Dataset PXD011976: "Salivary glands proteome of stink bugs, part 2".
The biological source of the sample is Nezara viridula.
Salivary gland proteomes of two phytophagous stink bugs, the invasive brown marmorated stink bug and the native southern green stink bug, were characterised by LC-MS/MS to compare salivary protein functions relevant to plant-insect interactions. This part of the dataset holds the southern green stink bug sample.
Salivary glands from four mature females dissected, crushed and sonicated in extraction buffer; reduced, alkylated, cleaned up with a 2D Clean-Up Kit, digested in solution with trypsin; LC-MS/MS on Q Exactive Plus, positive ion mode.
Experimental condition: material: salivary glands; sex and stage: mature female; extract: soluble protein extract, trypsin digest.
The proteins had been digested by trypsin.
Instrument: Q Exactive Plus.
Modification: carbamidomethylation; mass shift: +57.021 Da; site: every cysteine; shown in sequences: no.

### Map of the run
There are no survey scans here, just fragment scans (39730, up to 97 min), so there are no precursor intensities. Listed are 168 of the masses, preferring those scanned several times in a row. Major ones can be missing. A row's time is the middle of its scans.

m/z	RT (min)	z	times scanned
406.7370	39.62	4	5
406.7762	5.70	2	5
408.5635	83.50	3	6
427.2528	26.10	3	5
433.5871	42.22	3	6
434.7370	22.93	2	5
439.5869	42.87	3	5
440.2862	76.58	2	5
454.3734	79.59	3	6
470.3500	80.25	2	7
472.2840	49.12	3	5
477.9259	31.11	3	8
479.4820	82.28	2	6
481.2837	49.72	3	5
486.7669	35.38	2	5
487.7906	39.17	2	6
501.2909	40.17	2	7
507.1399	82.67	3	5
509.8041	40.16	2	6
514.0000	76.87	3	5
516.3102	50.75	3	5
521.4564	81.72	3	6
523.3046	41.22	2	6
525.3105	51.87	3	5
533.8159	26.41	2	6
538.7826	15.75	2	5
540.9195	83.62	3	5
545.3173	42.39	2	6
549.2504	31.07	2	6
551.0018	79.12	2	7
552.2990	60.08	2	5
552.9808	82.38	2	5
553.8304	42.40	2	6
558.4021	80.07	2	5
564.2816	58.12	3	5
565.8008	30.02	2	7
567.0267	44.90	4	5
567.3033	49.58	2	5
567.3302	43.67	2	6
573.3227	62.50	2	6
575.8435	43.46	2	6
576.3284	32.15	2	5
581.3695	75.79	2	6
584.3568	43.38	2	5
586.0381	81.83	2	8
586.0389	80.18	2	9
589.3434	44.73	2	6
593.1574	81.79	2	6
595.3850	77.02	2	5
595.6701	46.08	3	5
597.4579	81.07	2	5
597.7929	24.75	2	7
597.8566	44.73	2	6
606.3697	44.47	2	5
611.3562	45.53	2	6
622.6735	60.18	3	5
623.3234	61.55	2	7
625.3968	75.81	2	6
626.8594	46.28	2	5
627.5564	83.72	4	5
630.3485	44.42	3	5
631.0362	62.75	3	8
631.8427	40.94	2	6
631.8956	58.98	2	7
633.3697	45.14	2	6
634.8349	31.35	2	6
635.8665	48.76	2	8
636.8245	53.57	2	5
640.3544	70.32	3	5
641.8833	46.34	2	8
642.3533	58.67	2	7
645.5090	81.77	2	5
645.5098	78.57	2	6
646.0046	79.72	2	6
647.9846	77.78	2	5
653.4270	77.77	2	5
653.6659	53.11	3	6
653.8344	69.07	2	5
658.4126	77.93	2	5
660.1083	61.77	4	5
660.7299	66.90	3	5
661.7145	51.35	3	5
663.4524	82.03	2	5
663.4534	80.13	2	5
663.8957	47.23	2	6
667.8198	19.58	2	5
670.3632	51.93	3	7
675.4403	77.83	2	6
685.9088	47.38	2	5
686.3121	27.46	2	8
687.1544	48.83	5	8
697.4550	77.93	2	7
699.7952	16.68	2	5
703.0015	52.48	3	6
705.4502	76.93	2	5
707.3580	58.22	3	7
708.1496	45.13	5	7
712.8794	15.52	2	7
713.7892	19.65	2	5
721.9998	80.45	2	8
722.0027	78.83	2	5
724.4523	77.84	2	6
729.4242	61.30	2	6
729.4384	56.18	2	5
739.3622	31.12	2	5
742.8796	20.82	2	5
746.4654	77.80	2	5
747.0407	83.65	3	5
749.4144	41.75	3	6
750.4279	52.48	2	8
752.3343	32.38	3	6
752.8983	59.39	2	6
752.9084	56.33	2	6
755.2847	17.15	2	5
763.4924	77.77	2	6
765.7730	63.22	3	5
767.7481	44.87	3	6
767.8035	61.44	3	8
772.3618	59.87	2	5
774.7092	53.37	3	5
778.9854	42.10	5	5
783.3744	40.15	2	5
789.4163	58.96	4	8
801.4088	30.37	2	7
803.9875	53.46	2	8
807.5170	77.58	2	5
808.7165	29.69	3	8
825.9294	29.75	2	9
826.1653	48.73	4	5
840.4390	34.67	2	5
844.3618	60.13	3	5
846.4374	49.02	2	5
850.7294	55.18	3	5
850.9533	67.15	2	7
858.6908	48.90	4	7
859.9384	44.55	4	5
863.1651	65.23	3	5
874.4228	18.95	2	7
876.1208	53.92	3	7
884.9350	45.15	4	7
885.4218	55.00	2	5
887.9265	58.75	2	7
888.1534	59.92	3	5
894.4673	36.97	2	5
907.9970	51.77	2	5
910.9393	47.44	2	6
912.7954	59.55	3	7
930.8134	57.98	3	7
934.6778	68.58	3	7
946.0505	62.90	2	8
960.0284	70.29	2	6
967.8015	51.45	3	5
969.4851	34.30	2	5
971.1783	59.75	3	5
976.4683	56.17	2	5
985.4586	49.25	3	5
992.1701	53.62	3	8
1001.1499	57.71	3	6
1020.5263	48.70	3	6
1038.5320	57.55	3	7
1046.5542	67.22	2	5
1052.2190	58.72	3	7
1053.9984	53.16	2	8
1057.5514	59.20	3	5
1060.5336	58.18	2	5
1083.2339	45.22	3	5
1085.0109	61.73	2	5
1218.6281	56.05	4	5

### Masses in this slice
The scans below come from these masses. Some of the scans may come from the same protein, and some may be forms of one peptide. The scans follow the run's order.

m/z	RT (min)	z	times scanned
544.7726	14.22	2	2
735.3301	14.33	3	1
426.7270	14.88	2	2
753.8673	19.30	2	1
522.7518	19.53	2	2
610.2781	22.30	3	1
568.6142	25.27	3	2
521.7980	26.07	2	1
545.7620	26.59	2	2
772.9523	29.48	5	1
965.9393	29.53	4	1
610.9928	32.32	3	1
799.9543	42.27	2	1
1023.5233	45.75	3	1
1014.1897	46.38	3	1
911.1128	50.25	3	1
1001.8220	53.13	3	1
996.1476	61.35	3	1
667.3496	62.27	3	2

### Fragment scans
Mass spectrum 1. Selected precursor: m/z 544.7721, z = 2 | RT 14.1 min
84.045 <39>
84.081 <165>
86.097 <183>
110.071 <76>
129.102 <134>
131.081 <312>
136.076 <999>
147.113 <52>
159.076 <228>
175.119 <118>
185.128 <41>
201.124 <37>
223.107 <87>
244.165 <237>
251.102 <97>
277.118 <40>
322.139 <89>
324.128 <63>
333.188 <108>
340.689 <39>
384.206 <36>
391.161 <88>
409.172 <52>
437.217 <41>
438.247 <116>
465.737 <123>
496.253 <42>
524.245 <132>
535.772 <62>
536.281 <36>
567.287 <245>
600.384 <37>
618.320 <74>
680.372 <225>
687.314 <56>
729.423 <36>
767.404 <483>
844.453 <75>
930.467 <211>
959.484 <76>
Assignment: SAYSIEGHPK
P(correct): 0.99
Source protein: Peptidase C1A papain C-terminal domain-containing protein (NEZAVI_LOCUS15683, A0A9P0HS85)
Annotation: 147.113 is y1; 244.165 is y2; 438.247 is y4; 567.287 is y5; 680.372 is y6; 340.689 is y6^2; 767.404 is y7; 384.206 is y7^2; 930.467 is y8; 465.737 is y8^2; 159.076 is b2; 322.139 is b3; 409.172 is b4; 129.102 is y1-H2O; 391.161 is b4-H2O; 131.081 is a2; 201.124 is int. SI; 223.107 is int. YS-CO; 251.102 is int. YS; 324.128 is int. EGH; 437.217 is int. IEGH; 84.045 is immonium E-H2O; 84.081 is immonium K-NH3; 86.097 is immonium L/I; 110.071 is immonium H; 136.076 is immonium Y
Probable second peptide in the scan: KDDEVQVVR (2+), giving 175.119 is y1; 600.384 is y5; 729.423 is y6; 844.453 is y7; 959.484 is y8

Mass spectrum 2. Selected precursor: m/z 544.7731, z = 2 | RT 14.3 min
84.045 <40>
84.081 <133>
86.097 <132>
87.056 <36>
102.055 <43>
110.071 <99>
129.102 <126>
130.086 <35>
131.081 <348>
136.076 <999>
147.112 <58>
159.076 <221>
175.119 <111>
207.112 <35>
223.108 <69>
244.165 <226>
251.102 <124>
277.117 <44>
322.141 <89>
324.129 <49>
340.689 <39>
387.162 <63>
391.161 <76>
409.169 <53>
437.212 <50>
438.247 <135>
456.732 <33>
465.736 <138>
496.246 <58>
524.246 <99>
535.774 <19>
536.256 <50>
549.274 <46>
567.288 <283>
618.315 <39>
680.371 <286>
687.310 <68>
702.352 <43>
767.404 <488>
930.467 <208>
Same precursor as scan 1 and at about the same time. Recurring here: that scan's y2, y4, y5, y6, y6^2, y7, y8 and y8^2.
Assignment: SAYSIEGHPK
P(correct): 0.99
Source protein: Peptidase C1A papain C-terminal domain-containing protein (NEZAVI_LOCUS15683, A0A9P0HS85)
Annotation: 147.112 is y1; 244.165 is y2; 438.247 is y4; 567.288 is y5; 680.371 is y6; 340.689 is y6^2; 767.404 is y7; 930.467 is y8; 465.736 is y8^2; 159.076 is b2; 322.141 is b3; 409.169 is b4; 129.102 is y1-H2O; 130.086 is y1-NH3; 549.274 is y5-H2O; 456.732 is y8-H2O^2; 391.161 is b4-H2O; 131.081 is a2; 536.256 is prec-NH3^2; 223.108 is int. YS-CO; 251.102 is int. YS; 324.129 is int. EGH; 437.212 is int. IEGH; 84.045 is immonium E-H2O; 84.081 is immonium K-NH3; 86.097 is immonium L/I; 102.055 is immonium E; 110.071 is immonium H; 136.076 is immonium Y

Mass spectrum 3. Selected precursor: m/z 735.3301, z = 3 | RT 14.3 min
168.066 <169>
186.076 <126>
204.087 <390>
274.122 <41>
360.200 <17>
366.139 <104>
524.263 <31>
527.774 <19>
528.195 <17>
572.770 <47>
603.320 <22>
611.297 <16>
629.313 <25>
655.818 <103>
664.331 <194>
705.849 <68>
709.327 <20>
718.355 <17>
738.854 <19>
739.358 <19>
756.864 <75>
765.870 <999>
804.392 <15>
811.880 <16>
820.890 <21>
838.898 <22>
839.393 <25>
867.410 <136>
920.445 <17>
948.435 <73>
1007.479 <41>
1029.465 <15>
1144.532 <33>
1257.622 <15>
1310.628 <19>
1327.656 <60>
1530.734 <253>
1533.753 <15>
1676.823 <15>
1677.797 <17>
Assignment: ICIHSN[Glycan:HexNAc2Hex2Fuc1]GSVNAR
P(correct): 0.90
Source protein: Peptidase C1A papain C-terminal domain-containing protein (NEZAVI_LOCUS15683, A0A9P0HS85)
Annotation: 360.200 is y3; 603.320 is y6; 804.392 is y8; 527.774 is y10^2; 274.122 is b2; 524.263 is b4; 611.297 is b5; 168.066 is HexNAc-2H2O oxonium; 186.076 is HexNAc-H2O oxonium; 204.087 is HexNAc oxonium; 366.139 is HexHexNAc oxonium; 528.195 is Hex2HexNAc oxonium; 664.331 is Y0^2; 765.870 is Y1^2; 838.898 is Y1+Fuc^2; 867.410 is Y2^2; 948.435 is Y3^2; 1029.465 is Y4^2; 1327.656 is Y0; 1530.734 is Y1; 839.393 is Y1+Fuc^2 M+1

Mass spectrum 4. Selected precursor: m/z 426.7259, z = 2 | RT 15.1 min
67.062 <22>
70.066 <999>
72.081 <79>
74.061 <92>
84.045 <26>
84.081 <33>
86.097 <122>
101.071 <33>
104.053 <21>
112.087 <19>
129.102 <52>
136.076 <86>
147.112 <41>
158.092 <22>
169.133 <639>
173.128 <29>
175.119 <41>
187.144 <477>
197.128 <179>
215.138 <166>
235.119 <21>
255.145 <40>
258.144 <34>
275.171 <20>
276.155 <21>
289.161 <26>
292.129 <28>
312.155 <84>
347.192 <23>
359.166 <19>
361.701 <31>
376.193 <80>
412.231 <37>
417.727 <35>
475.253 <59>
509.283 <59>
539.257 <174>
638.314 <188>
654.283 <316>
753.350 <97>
Assignment: TLYGAAEK
P(correct): 0.90
Source protein: Multifunctional methyltransferase subunit TRM112-like protein (NEZAVI_LOCUS2096, A0A9P0E6E9)
Annotation: 147.112 is y1; 276.155 is y2; 347.192 is y3; 475.253 is y5; 638.314 is y6; 215.138 is b2; 129.102 is y1-H2O; 258.144 is y2-H2O; 197.128 is b2-H2O; 74.061 is a1; 187.144 is a2; 292.129 is int. YGA; 84.045 is immonium E-H2O; 84.081 is immonium K-NH3; 86.097 is immonium L/I; 136.076 is immonium Y

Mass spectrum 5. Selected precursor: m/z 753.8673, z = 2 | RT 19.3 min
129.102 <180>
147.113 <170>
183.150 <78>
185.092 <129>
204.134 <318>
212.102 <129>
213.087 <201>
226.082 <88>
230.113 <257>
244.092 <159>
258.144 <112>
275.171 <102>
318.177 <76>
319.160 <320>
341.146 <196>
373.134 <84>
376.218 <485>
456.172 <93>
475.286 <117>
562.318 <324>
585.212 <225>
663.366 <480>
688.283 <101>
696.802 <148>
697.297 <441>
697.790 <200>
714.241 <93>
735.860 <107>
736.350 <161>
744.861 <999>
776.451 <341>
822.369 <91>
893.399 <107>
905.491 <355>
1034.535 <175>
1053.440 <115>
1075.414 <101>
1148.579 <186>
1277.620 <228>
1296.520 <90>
Assignment: QTENEELTSVTQK
P(correct): 0.99
Source protein: Importin N-terminal domain-containing protein (NEZAVI_LOCUS779, A0A9P0E1T0)
Annotation: 147.113 is y1; 275.171 is y2; 376.218 is y3; 475.286 is y4; 562.318 is y5; 663.366 is y6; 776.451 is y7; 905.491 is y8; 1034.535 is y9; 1148.579 is y10; 1277.620 is y11; 230.113 is b2; 129.102 is y1-H2O; 258.144 is y2-NH3; 212.102 is b2-H2O; 213.087 is b2-NH3; 341.146 is b3-H2O; 456.172 is b4-NH3; 585.212 is b5-NH3; 744.861 is prec-H2O^2; 226.082 is int. EN-H2O; 244.092 is int. EN; 373.134 is int. ENE

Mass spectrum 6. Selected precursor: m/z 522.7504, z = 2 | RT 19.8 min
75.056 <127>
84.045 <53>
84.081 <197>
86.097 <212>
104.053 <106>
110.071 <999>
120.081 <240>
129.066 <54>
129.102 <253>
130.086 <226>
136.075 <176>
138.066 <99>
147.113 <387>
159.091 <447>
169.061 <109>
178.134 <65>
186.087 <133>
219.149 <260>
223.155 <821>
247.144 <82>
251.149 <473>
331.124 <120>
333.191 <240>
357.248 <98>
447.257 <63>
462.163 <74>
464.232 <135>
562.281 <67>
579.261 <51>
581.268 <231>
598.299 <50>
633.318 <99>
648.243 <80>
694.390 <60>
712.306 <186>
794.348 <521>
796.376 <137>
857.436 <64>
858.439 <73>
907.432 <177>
Assignment: HISQDMWK
P(correct): 0.99
Source protein: Importin N-terminal domain-containing protein (NEZAVI_LOCUS779, A0A9P0E1T0)
Annotation: 147.113 is y1; 333.191 is y2; 464.232 is y3; 579.261 is y4; 794.348 is y6; 907.432 is y7; 251.149 is b2; 581.268 is b5; 712.306 is b6; 129.102 is y1-H2O; 130.086 is y1-NH3; 223.155 is a2; 331.124 is int. SQD; 462.163 is int. SQDM; 84.045 is immonium Q-NH3; 84.081 is immonium K-NH3; 86.097 is immonium L/I; 104.053 is immonium M; 110.071 is immonium H; 159.091 is immonium W

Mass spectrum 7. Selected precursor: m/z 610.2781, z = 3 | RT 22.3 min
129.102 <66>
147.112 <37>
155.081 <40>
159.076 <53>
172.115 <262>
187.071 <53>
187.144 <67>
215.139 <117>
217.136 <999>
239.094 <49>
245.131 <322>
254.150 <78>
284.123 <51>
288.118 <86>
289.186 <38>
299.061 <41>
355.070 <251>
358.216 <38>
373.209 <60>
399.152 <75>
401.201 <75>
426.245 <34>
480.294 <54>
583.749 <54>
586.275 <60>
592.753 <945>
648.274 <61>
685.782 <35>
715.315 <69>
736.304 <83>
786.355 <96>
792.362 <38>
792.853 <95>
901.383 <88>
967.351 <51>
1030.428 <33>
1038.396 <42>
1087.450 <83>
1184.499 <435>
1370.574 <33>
Assignment: MILTGEPGEDAECHAAK
P(correct): 0.99
Source protein: Importin N-terminal domain-containing protein (NEZAVI_LOCUS779, A0A9P0E1T0)
Annotation: 147.112 is y1; 289.186 is y3; 426.245 is y4; 586.275 is y5; 715.315 is y6; 786.355 is y7; 901.383 is y8; 1030.428 is y9; 1087.450 is y10; 1184.499 is y11; 592.753 is y11^2; 1370.574 is y13; 685.782 is y13^2; 736.304 is y14^2; 792.853 is y15^2; 245.131 is b2; 358.216 is b3; 129.102 is y1-H2O; 583.749 is y11-H2O^2; 648.274 is y12-H2O^2; 217.136 is a2; 155.081 is int. PG; 159.076 is int. TG; 187.071 is int. GE; 187.144 is int. LT-CO; 215.139 is int. LT; 284.123 is int. GEP; 288.118 is int. TGE; 399.152 is int. PGED; 401.201 is int. LTGE

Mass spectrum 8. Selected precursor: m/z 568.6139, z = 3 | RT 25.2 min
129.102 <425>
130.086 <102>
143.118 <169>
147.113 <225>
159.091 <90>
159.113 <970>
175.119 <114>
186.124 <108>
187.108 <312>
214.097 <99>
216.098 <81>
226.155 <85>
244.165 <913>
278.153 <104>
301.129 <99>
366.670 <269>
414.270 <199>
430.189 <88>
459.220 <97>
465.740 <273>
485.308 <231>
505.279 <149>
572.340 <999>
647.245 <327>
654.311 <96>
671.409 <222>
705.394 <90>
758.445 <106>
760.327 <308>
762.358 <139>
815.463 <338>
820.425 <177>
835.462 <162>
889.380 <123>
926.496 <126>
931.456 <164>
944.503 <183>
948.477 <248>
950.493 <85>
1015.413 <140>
Assignment: GKDECGIEGSVSAGLPK
P(correct): 0.99
Source protein: Peptidase C1A papain C-terminal domain-containing protein (NEZAVI_LOCUS15683, A0A9P0HS85)
Annotation: 147.113 is y1; 244.165 is y2; 414.270 is y4; 485.308 is y5; 572.340 is y6; 671.409 is y7; 758.445 is y8; 815.463 is y9; 944.503 is y10; 186.124 is b2; 430.189 is b4; 647.245 is b6; 760.327 is b7; 889.380 is b8; 129.102 is y1-H2O; 130.086 is y1-NH3; 226.155 is y2-H2O; 926.496 is y10-H2O; 1015.413 is b10-H2O; 159.113 is int. SV-CO; 187.108 is int. SV; 216.098 is int. SAG

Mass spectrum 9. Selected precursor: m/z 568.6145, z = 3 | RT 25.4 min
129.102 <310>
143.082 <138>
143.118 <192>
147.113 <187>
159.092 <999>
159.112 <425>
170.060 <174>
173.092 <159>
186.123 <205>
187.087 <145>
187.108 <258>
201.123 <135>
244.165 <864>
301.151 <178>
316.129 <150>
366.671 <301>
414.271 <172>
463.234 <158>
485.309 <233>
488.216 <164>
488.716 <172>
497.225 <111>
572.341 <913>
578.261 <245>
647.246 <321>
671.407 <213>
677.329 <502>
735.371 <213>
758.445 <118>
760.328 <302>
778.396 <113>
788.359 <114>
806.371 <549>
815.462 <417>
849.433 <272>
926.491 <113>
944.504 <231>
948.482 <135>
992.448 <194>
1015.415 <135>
Same precursor as scan 8 and at about the same time. Shared peaks include scan 8's y2, y4, y5, y6, y7, y8, y9 and y10.
Assignment: GKDECGIEGSVSAGLPK
P(correct): 0.99
Source protein: Peptidase C1A papain C-terminal domain-containing protein (NEZAVI_LOCUS15683, A0A9P0HS85)
Annotation: 147.113 is y1; 244.165 is y2; 414.271 is y4; 485.309 is y5; 572.341 is y6; 671.407 is y7; 758.445 is y8; 815.462 is y9; 944.504 is y10; 186.123 is b2; 301.151 is b3; 647.246 is b6; 760.328 is b7; 129.102 is y1-H2O; 926.491 is y10-H2O; 1015.415 is b10-H2O; 159.112 is int. SV-CO; 187.108 is int. SV

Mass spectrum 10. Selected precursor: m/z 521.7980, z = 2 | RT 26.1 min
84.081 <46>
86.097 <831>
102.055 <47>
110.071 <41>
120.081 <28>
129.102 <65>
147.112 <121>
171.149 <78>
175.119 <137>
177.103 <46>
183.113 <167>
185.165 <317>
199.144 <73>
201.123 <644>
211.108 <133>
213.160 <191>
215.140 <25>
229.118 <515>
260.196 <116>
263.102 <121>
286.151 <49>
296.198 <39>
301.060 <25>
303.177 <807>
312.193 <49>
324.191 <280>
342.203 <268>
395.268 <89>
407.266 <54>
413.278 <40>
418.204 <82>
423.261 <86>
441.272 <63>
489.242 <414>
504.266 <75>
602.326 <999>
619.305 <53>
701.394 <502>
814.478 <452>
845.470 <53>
Assignment: EVLVLADQR
P(correct): 0.99
Source protein: Importin N-terminal domain-containing protein (NEZAVI_LOCUS779, A0A9P0E1T0)
Annotation: 175.119 is y1; 303.177 is y2; 418.204 is y3; 489.242 is y4; 602.326 is y5; 701.394 is y6; 814.478 is y7; 229.118 is b2; 342.203 is b3; 441.272 is b4; 286.151 is y2-NH3; 211.108 is b2-H2O; 324.191 is b3-H2O; 423.261 is b4-H2O; 102.055 is a1; 201.123 is a2; 413.278 is a4; 185.165 is int. VL-CO; 213.160 is int. VL; 86.097 is immonium L/I

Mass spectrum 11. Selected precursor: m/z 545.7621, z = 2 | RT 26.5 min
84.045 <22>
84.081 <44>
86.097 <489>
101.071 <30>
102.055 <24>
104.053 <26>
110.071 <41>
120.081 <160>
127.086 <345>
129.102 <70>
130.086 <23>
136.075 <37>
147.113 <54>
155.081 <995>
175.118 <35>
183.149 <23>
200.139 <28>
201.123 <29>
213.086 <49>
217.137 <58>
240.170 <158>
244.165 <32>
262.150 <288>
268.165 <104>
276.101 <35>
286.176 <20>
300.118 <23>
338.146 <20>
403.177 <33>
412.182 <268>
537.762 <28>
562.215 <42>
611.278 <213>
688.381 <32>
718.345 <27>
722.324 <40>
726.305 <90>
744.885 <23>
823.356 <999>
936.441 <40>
Assignment: GPIPDSFDSR
P(correct): 0.99
Source protein: Peptidase C1A papain C-terminal domain-containing protein (NEZAVI_LOCUS15683, A0A9P0HS85)
Annotation: 175.118 is y1; 262.150 is y2; 611.278 is y5; 726.305 is y6; 823.356 is y7; 412.182 is y7^2; 936.441 is y8; 155.081 is b2; 268.165 is b3; 403.177 is y7-H2O^2; 127.086 is a2; 240.170 is a3; 213.086 is int. PD; 300.118 is int. PDS; 562.215 is int. PDSFD; 86.097 is immonium L/I; 120.081 is immonium F

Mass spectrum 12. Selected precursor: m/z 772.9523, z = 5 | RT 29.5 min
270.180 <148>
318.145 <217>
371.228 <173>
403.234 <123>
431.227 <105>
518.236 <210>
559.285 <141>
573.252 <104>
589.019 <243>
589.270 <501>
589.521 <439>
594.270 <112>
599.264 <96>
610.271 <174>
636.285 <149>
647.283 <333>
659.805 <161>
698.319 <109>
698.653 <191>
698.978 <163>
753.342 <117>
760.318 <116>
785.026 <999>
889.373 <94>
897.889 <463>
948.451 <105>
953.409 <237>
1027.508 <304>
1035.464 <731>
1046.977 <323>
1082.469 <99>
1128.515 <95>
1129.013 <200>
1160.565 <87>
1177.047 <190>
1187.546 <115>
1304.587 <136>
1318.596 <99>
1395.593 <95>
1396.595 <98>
Assignment: GLVTGGSYNSNQGCIPYGIQPCEHHVPGPHPQCDK
P(correct): 0.90
Source protein: Peptidase C1A papain C-terminal domain-containing protein (NEZAVI_LOCUS15683, A0A9P0HS85)
Annotation: 647.283 is y5; 1035.464 is y9; 518.236 is y9^2; 897.889 is y15^2; 1046.977 is y18^2; 698.319 is y18^3; 1128.515 is y19^2; 1177.047 is y20^2; 785.026 is y20^3; 270.180 is b3; 371.228 is b4; 1395.593 is b14; 889.373 is y15-NH3^2; 953.409 is y16-NH3^2; 1304.587 is y22-H2O^2; 318.145 is int. PYG; 431.227 is int. IPYG; 559.285 is int. PYGIQ; 760.318 is int. PCEHHV; 698.653 is y18^3 M+1; 1129.013 is y19^2 M+1; 1396.595 is b14 M+1

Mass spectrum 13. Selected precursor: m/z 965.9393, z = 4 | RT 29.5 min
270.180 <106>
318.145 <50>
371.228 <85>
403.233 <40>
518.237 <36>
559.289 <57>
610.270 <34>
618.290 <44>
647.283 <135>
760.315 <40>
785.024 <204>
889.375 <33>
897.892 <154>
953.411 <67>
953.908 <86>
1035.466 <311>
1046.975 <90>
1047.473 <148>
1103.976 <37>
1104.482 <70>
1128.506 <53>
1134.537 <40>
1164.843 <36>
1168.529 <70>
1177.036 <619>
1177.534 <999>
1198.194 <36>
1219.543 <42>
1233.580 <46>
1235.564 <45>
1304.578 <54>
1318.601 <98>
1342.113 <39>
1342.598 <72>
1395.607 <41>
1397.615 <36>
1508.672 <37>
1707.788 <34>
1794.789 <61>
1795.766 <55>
Same neutral mass as scan 12, at another charge and at about the same time. The peaks in common include scan 12's y5, y9, y9^2, y15^2, y18^2, y19^2, y20^2 and y20^3.
Assignment: GLVTGGSYNSNQGCIPYGIQPCEHHVPGPHPQCDK
P(correct): 0.90
Source protein: Peptidase C1A papain C-terminal domain-containing protein (NEZAVI_LOCUS15683, A0A9P0HS85)
Annotation: 647.283 is y5; 1035.466 is y9; 518.237 is y9^2; 1134.537 is y10; 1794.789 is y15; 897.892 is y15^2; 1046.975 is y18^2; 1128.506 is y19^2; 1177.036 is y20^2; 785.024 is y20^3; 1233.580 is y21^2; 1342.113 is y23^2; 270.180 is b3; 371.228 is b4; 1235.564 is b13; 1395.607 is b14; 1508.672 is b15; 889.375 is y15-NH3^2; 953.411 is y16-NH3^2; 1168.529 is y20-NH3^2; 1304.578 is y22-H2O^2; 1397.615 is y24-NH3^2; 318.145 is int. PYG; 559.289 is int. PYGIQ; 760.315 is int. PCEHHV; 953.908 is y16-NH3^2 M+1; 1047.473 is y18^2 M+1; 1177.534 is y20^2 M+1

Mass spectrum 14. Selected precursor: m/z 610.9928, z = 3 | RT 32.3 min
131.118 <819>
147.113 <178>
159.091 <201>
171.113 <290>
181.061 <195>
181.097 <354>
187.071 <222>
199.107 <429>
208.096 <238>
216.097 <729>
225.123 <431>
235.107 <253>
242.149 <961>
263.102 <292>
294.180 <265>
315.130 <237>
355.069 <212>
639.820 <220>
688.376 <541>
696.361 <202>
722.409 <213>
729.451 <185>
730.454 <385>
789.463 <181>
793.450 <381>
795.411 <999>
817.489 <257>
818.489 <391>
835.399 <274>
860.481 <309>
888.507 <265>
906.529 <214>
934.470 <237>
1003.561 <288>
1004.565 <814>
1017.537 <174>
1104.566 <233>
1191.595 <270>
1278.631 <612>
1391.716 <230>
Assignment: LQPTISSSESISGHFIK
P(correct): 0.99
Source protein: Importin N-terminal domain-containing protein (NEZAVI_LOCUS779, A0A9P0E1T0)
Annotation: 147.113 is y1; 688.376 is y6; 1017.537 is y9; 1104.566 is y10; 1191.595 is y11; 1278.631 is y12; 639.820 is y12^2; 1391.716 is y13; 696.361 is y13^2; 795.411 is y15^2; 242.149 is b2; 225.123 is b2-NH3

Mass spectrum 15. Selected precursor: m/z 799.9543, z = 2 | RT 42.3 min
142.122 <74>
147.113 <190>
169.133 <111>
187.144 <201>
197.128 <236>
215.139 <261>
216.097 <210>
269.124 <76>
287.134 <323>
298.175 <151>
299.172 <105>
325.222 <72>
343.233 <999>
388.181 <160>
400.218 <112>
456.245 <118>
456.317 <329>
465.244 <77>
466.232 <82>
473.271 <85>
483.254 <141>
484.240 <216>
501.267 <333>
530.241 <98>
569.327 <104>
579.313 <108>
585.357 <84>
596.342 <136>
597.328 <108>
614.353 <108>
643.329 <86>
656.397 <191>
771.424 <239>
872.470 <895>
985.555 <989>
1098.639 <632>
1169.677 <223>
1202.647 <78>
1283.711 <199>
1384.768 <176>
Assignment: LTTNALLTDAELPVK
P(correct): 0.99
Source protein: Importin N-terminal domain-containing protein (NEZAVI_LOCUS779, A0A9P0E1T0)
Annotation: 147.113 is y1; 343.233 is y3; 456.317 is y4; 585.357 is y5; 656.397 is y6; 771.424 is y7; 872.470 is y8; 985.555 is y9; 1098.639 is y10; 1169.677 is y11; 1283.711 is y12; 1384.768 is y13; 215.139 is b2; 501.267 is b5; 614.353 is b6; 325.222 is y3-H2O; 197.128 is b2-H2O; 298.175 is b3-H2O; 483.254 is b5-H2O; 484.240 is b5-NH3; 596.342 is b6-H2O; 597.328 is b6-NH3; 187.144 is a2; 473.271 is a5; 216.097 is int. TN; 269.124 is int. TNA-H2O; 287.134 is int. TNA; 299.172 is int. NAL; 388.181 is int. TTNA; 400.218 is int. TNAL

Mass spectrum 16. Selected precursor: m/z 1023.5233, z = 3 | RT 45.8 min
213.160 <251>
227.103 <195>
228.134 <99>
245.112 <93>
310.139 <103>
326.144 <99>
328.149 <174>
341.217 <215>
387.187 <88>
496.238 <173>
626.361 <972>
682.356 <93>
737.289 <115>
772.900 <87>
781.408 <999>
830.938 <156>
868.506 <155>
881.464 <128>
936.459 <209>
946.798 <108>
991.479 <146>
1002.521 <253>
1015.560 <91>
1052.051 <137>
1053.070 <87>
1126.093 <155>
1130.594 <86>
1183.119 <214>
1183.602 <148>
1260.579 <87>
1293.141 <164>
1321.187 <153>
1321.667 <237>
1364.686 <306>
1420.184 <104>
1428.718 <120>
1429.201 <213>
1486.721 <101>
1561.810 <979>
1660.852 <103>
Assignment: IVQSGGYNFVNQTVPTSFNFGGKPPSLGR
P(correct): 0.90
Source protein: Importin N-terminal domain-containing protein (NEZAVI_LOCUS779, A0A9P0E1T0)
Annotation: 626.361 is y6; 868.506 is y9; 1015.560 is y10; 682.356 is y13^2; 1561.810 is y15; 781.408 is y15^2; 1660.852 is y16; 830.938 is y16^2; 881.464 is y17^2; 1002.521 is y19^2; 1052.051 is y20^2; 1321.187 is y25^2; 1364.686 is y26^2; 1428.718 is y27^2; 213.160 is b2; 341.217 is b3; 772.900 is y15-NH3^2; 1420.184 is y27-NH3^2; 228.134 is int. VQ

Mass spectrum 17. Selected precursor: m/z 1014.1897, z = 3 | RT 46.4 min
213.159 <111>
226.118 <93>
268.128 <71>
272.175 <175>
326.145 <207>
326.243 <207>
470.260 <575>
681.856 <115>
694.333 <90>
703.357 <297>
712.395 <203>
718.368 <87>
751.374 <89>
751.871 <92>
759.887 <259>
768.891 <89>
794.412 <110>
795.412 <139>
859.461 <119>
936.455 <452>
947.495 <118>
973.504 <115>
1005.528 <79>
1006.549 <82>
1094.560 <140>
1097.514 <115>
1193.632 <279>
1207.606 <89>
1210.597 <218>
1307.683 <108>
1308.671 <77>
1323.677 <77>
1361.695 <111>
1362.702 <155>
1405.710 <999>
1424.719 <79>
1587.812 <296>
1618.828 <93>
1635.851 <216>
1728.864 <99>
Assignment: KIVQSGGYNFVNQTVPTSFNFGGKPPSLG
P(correct): 0.90
Source protein: Importin N-terminal domain-containing protein (NEZAVI_LOCUS779, A0A9P0E1T0)
Annotation: 470.260 is y5; 712.395 is y8; 859.461 is y9; 973.504 is y10; 1207.606 is y12; 1308.671 is y13; 1405.710 is y14; 703.357 is y14^2; 947.495 is b9; 1094.560 is b10; 1193.632 is b11; 1307.683 is b12; 718.368 is b13^2; 768.891 is b14^2; 1635.851 is b15; 1587.812 is y16-H2O; 794.412 is y16-H2O^2; 759.887 is b14-H2O^2; 1618.828 is b15-NH3; 213.159 is int. IV

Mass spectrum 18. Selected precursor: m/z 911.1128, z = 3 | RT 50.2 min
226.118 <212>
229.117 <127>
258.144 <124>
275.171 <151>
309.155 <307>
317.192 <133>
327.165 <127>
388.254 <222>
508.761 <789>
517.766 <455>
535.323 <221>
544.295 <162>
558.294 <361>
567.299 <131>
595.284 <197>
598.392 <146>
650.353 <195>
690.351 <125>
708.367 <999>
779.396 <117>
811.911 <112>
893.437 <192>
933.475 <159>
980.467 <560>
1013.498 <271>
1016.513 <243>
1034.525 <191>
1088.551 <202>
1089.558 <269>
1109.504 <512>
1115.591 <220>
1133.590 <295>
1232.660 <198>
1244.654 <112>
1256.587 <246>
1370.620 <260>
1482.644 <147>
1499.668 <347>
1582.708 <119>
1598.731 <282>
Assignment: LGHATDLPQTVVENFESNEDFLQK
P(correct): 0.99
Source protein: Multifunctional methyltransferase subunit TRM112-like protein (NEZAVI_LOCUS2096, A0A9P0E6E9)
Annotation: 275.171 is y2; 388.254 is y3; 535.323 is y4; 650.353 is y5; 779.396 is y6; 893.437 is y7; 980.467 is y8; 1109.504 is y9; 1256.587 is y10; 1370.620 is y11; 1499.668 is y12; 1598.731 is y13; 595.284 is b6; 708.367 is b7; 933.475 is b9; 1034.525 is b10; 517.766 is b10^2; 1133.590 is b11; 567.299 is b11^2; 1232.660 is b12; 811.911 is b15^2; 258.144 is y2-NH3; 1482.644 is y12-NH3; 690.351 is b7-H2O; 1016.513 is b10-H2O; 508.761 is b10-H2O^2; 1115.591 is b11-H2O; 558.294 is b11-H2O^2; 226.118 is int. PQ; 229.117 is int. DL; 309.155 is int. PQT-H2O; 327.165 is int. PQT

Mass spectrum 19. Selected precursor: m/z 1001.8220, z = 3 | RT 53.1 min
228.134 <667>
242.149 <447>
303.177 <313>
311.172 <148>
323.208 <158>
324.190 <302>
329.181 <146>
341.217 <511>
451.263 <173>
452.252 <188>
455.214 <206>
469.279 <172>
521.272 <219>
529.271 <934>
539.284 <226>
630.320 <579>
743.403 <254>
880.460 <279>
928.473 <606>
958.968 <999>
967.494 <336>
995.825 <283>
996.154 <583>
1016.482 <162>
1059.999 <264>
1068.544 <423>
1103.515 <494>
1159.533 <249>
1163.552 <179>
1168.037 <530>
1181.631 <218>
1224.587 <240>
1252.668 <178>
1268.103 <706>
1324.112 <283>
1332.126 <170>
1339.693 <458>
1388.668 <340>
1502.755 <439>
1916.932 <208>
Assignment: QVLQSLESSDPMWYSALTSHLTPEQR
P(correct): 0.99
Source protein: Importin N-terminal domain-containing protein (NEZAVI_LOCUS779, A0A9P0E1T0)
Annotation: 303.177 is y2; 529.271 is y4; 630.320 is y5; 743.403 is y6; 880.460 is y7; 967.494 is y8; 1068.544 is y9; 1181.631 is y10; 1252.668 is y11; 1339.693 is y12; 1502.755 is y13; 1916.932 is y16; 958.968 is y16^2; 1016.482 is y17^2; 1059.999 is y18^2; 1103.515 is y19^2; 1168.037 is y20^2; 1224.587 is y21^2; 1268.103 is y22^2; 1332.126 is y23^2; 1388.668 is y24^2; 228.134 is b2; 341.217 is b3; 469.279 is b4; 1159.533 is y20-NH3^2; 323.208 is b3-H2O; 324.190 is b3-NH3; 451.263 is b4-H2O; 452.252 is b4-NH3; 539.284 is b5-NH3; 995.825 is prec-H2O^3; 996.154 is prec-NH3^3; 242.149 is int. LQ; 311.172 is int. LQS-H2O; 329.181 is int. LQS

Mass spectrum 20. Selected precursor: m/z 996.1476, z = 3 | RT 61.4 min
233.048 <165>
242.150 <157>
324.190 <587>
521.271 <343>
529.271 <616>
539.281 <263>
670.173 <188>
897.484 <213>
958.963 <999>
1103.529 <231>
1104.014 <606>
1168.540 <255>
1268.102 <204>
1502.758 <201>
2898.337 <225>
Relative to scan 19, this peptide measures about 17.02 Da lighter. The peaks in common include scan 19's y4, y13, y16^2, y19^2 and y22^2. Shifted by that mass: scan 19's b3 to 324.190.
Assignment: [Gln->pyro-Glu]-QVLQSLESSDPMWYSALTSHLTPEQR
P(correct): 0.90
Source protein: Importin N-terminal domain-containing protein (NEZAVI_LOCUS779, A0A9P0E1T0)
Annotation: 529.271 is y4; 1502.758 is y13; 958.963 is y16^2; 1103.529 is y19^2; 1268.102 is y22^2; 324.190 is b3; 539.281 is b5; 521.271 is b5-H2O; 242.150 is int. LQ

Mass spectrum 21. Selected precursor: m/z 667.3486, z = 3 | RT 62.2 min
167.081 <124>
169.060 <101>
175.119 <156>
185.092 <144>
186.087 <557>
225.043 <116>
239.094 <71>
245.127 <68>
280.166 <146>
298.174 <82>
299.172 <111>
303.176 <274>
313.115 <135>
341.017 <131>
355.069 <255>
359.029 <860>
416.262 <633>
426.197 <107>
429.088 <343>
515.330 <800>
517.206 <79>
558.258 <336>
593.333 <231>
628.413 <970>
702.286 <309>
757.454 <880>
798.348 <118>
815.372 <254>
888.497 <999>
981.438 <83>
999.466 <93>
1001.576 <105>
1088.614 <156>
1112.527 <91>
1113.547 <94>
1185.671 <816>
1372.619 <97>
Assignment: GQIDQCIPSLMELVLQR
P(correct): 0.99
Source protein: Importin N-terminal domain-containing protein (NEZAVI_LOCUS779, A0A9P0E1T0)
Annotation: 175.119 is y1; 303.176 is y2; 416.262 is y3; 515.330 is y4; 628.413 is y5; 757.454 is y6; 888.497 is y7; 1001.576 is y8; 1088.614 is y9; 1185.671 is y10; 593.333 is y10^2; 186.087 is b2; 299.172 is b3; 702.286 is b6; 815.372 is b7; 999.466 is b9; 1112.527 is b10; 1372.619 is b12; 169.060 is b2-NH3; 798.348 is b7-NH3; 981.438 is b9-H2O; 167.081 is int. PS-H2O; 185.092 is int. PS; 280.166 is int. IPS-H2O; 298.174 is int. IPS; 517.206 is int. IDQC; 558.258 is int. PSLME

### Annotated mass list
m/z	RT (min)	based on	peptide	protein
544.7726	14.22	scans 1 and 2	SAYSIEGHPK	Peptidase C1A papain C-terminal domain-containing protein (A0A9P0HS85)
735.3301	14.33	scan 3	ICIHSN[Glycan:HexNAc2Hex2Fuc1]GSVNAR	Peptidase C1A papain C-terminal domain-containing protein (A0A9P0HS85)
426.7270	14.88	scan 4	TLYGAAEK	Multifunctional methyltransferase subunit TRM112-like protein (A0A9P0E6E9)
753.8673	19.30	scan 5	QTENEELTSVTQK	Importin N-terminal domain-containing protein (A0A9P0E1T0)
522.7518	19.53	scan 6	HISQDMWK	Importin N-terminal domain-containing protein (A0A9P0E1T0)
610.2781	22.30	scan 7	MILTGEPGEDAECHAAK	Importin N-terminal domain-containing protein (A0A9P0E1T0)
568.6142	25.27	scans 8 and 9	GKDECGIEGSVSAGLPK	Peptidase C1A papain C-terminal domain-containing protein (A0A9P0HS85)
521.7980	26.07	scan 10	EVLVLADQR	Importin N-terminal domain-containing protein (A0A9P0E1T0)
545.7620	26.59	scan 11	GPIPDSFDSR	Peptidase C1A papain C-terminal domain-containing protein (A0A9P0HS85)
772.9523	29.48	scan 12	GLVTGGSYNSNQGCIPYGIQPCEHHVPGPHPQCDK	Peptidase C1A papain C-terminal domain-containing protein (A0A9P0HS85)
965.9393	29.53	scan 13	GLVTGGSYNSNQGCIPYGIQPCEHHVPGPHPQCDK	Peptidase C1A papain C-terminal domain-containing protein (A0A9P0HS85)
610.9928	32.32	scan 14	LQPTISSSESISGHFIK	Importin N-terminal domain-containing protein (A0A9P0E1T0)
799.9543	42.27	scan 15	LTTNALLTDAELPVK	Importin N-terminal domain-containing protein (A0A9P0E1T0)
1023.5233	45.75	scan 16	IVQSGGYNFVNQTVPTSFNFGGKPPSLGR	Importin N-terminal domain-containing protein (A0A9P0E1T0)
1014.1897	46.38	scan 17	KIVQSGGYNFVNQTVPTSFNFGGKPPSLG	Importin N-terminal domain-containing protein (A0A9P0E1T0)
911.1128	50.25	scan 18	LGHATDLPQTVVENFESNEDFLQK	Multifunctional methyltransferase subunit TRM112-like protein (A0A9P0E6E9)
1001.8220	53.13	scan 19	QVLQSLESSDPMWYSALTSHLTPEQR	Importin N-terminal domain-containing protein (A0A9P0E1T0)
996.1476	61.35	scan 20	[Gln->pyro-Glu]-QVLQSLESSDPMWYSALTSHLTPEQR	Importin N-terminal domain-containing protein (A0A9P0E1T0)
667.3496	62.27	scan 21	GQIDQCIPSLMELVLQR	Importin N-terminal domain-containing protein (A0A9P0E1T0)

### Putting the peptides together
- Scans 1, 2, 3, 8, 9, 11, 12 and 13: 5 peptides of Peptidase C1A papain C-terminal domain-containing protein (NEZAVI_LOCUS15683, A0A9P0HS85). These scans cover residues 80-89, 123-134, 167-201, 230-239 and 317-333 of its 335 residues.
- Scans 4 and 18: 2 peptides of Multifunctional methyltransferase subunit TRM112-like protein (NEZAVI_LOCUS2096, A0A9P0E6E9). These scans cover residues 53-84 of its 124 residues.
- Scans 5, 6, 7, 10, 14, 15, 16, 17, 19, 20 and 21: 10 peptides of Importin N-terminal domain-containing protein (NEZAVI_LOCUS779, A0A9P0E1T0). These scans cover residues 499-513, 552-564, 663-670, 721-737, 748-764, 800-816, 981-1006, 1011-1019 and 1027-1056 of its 1056 residues.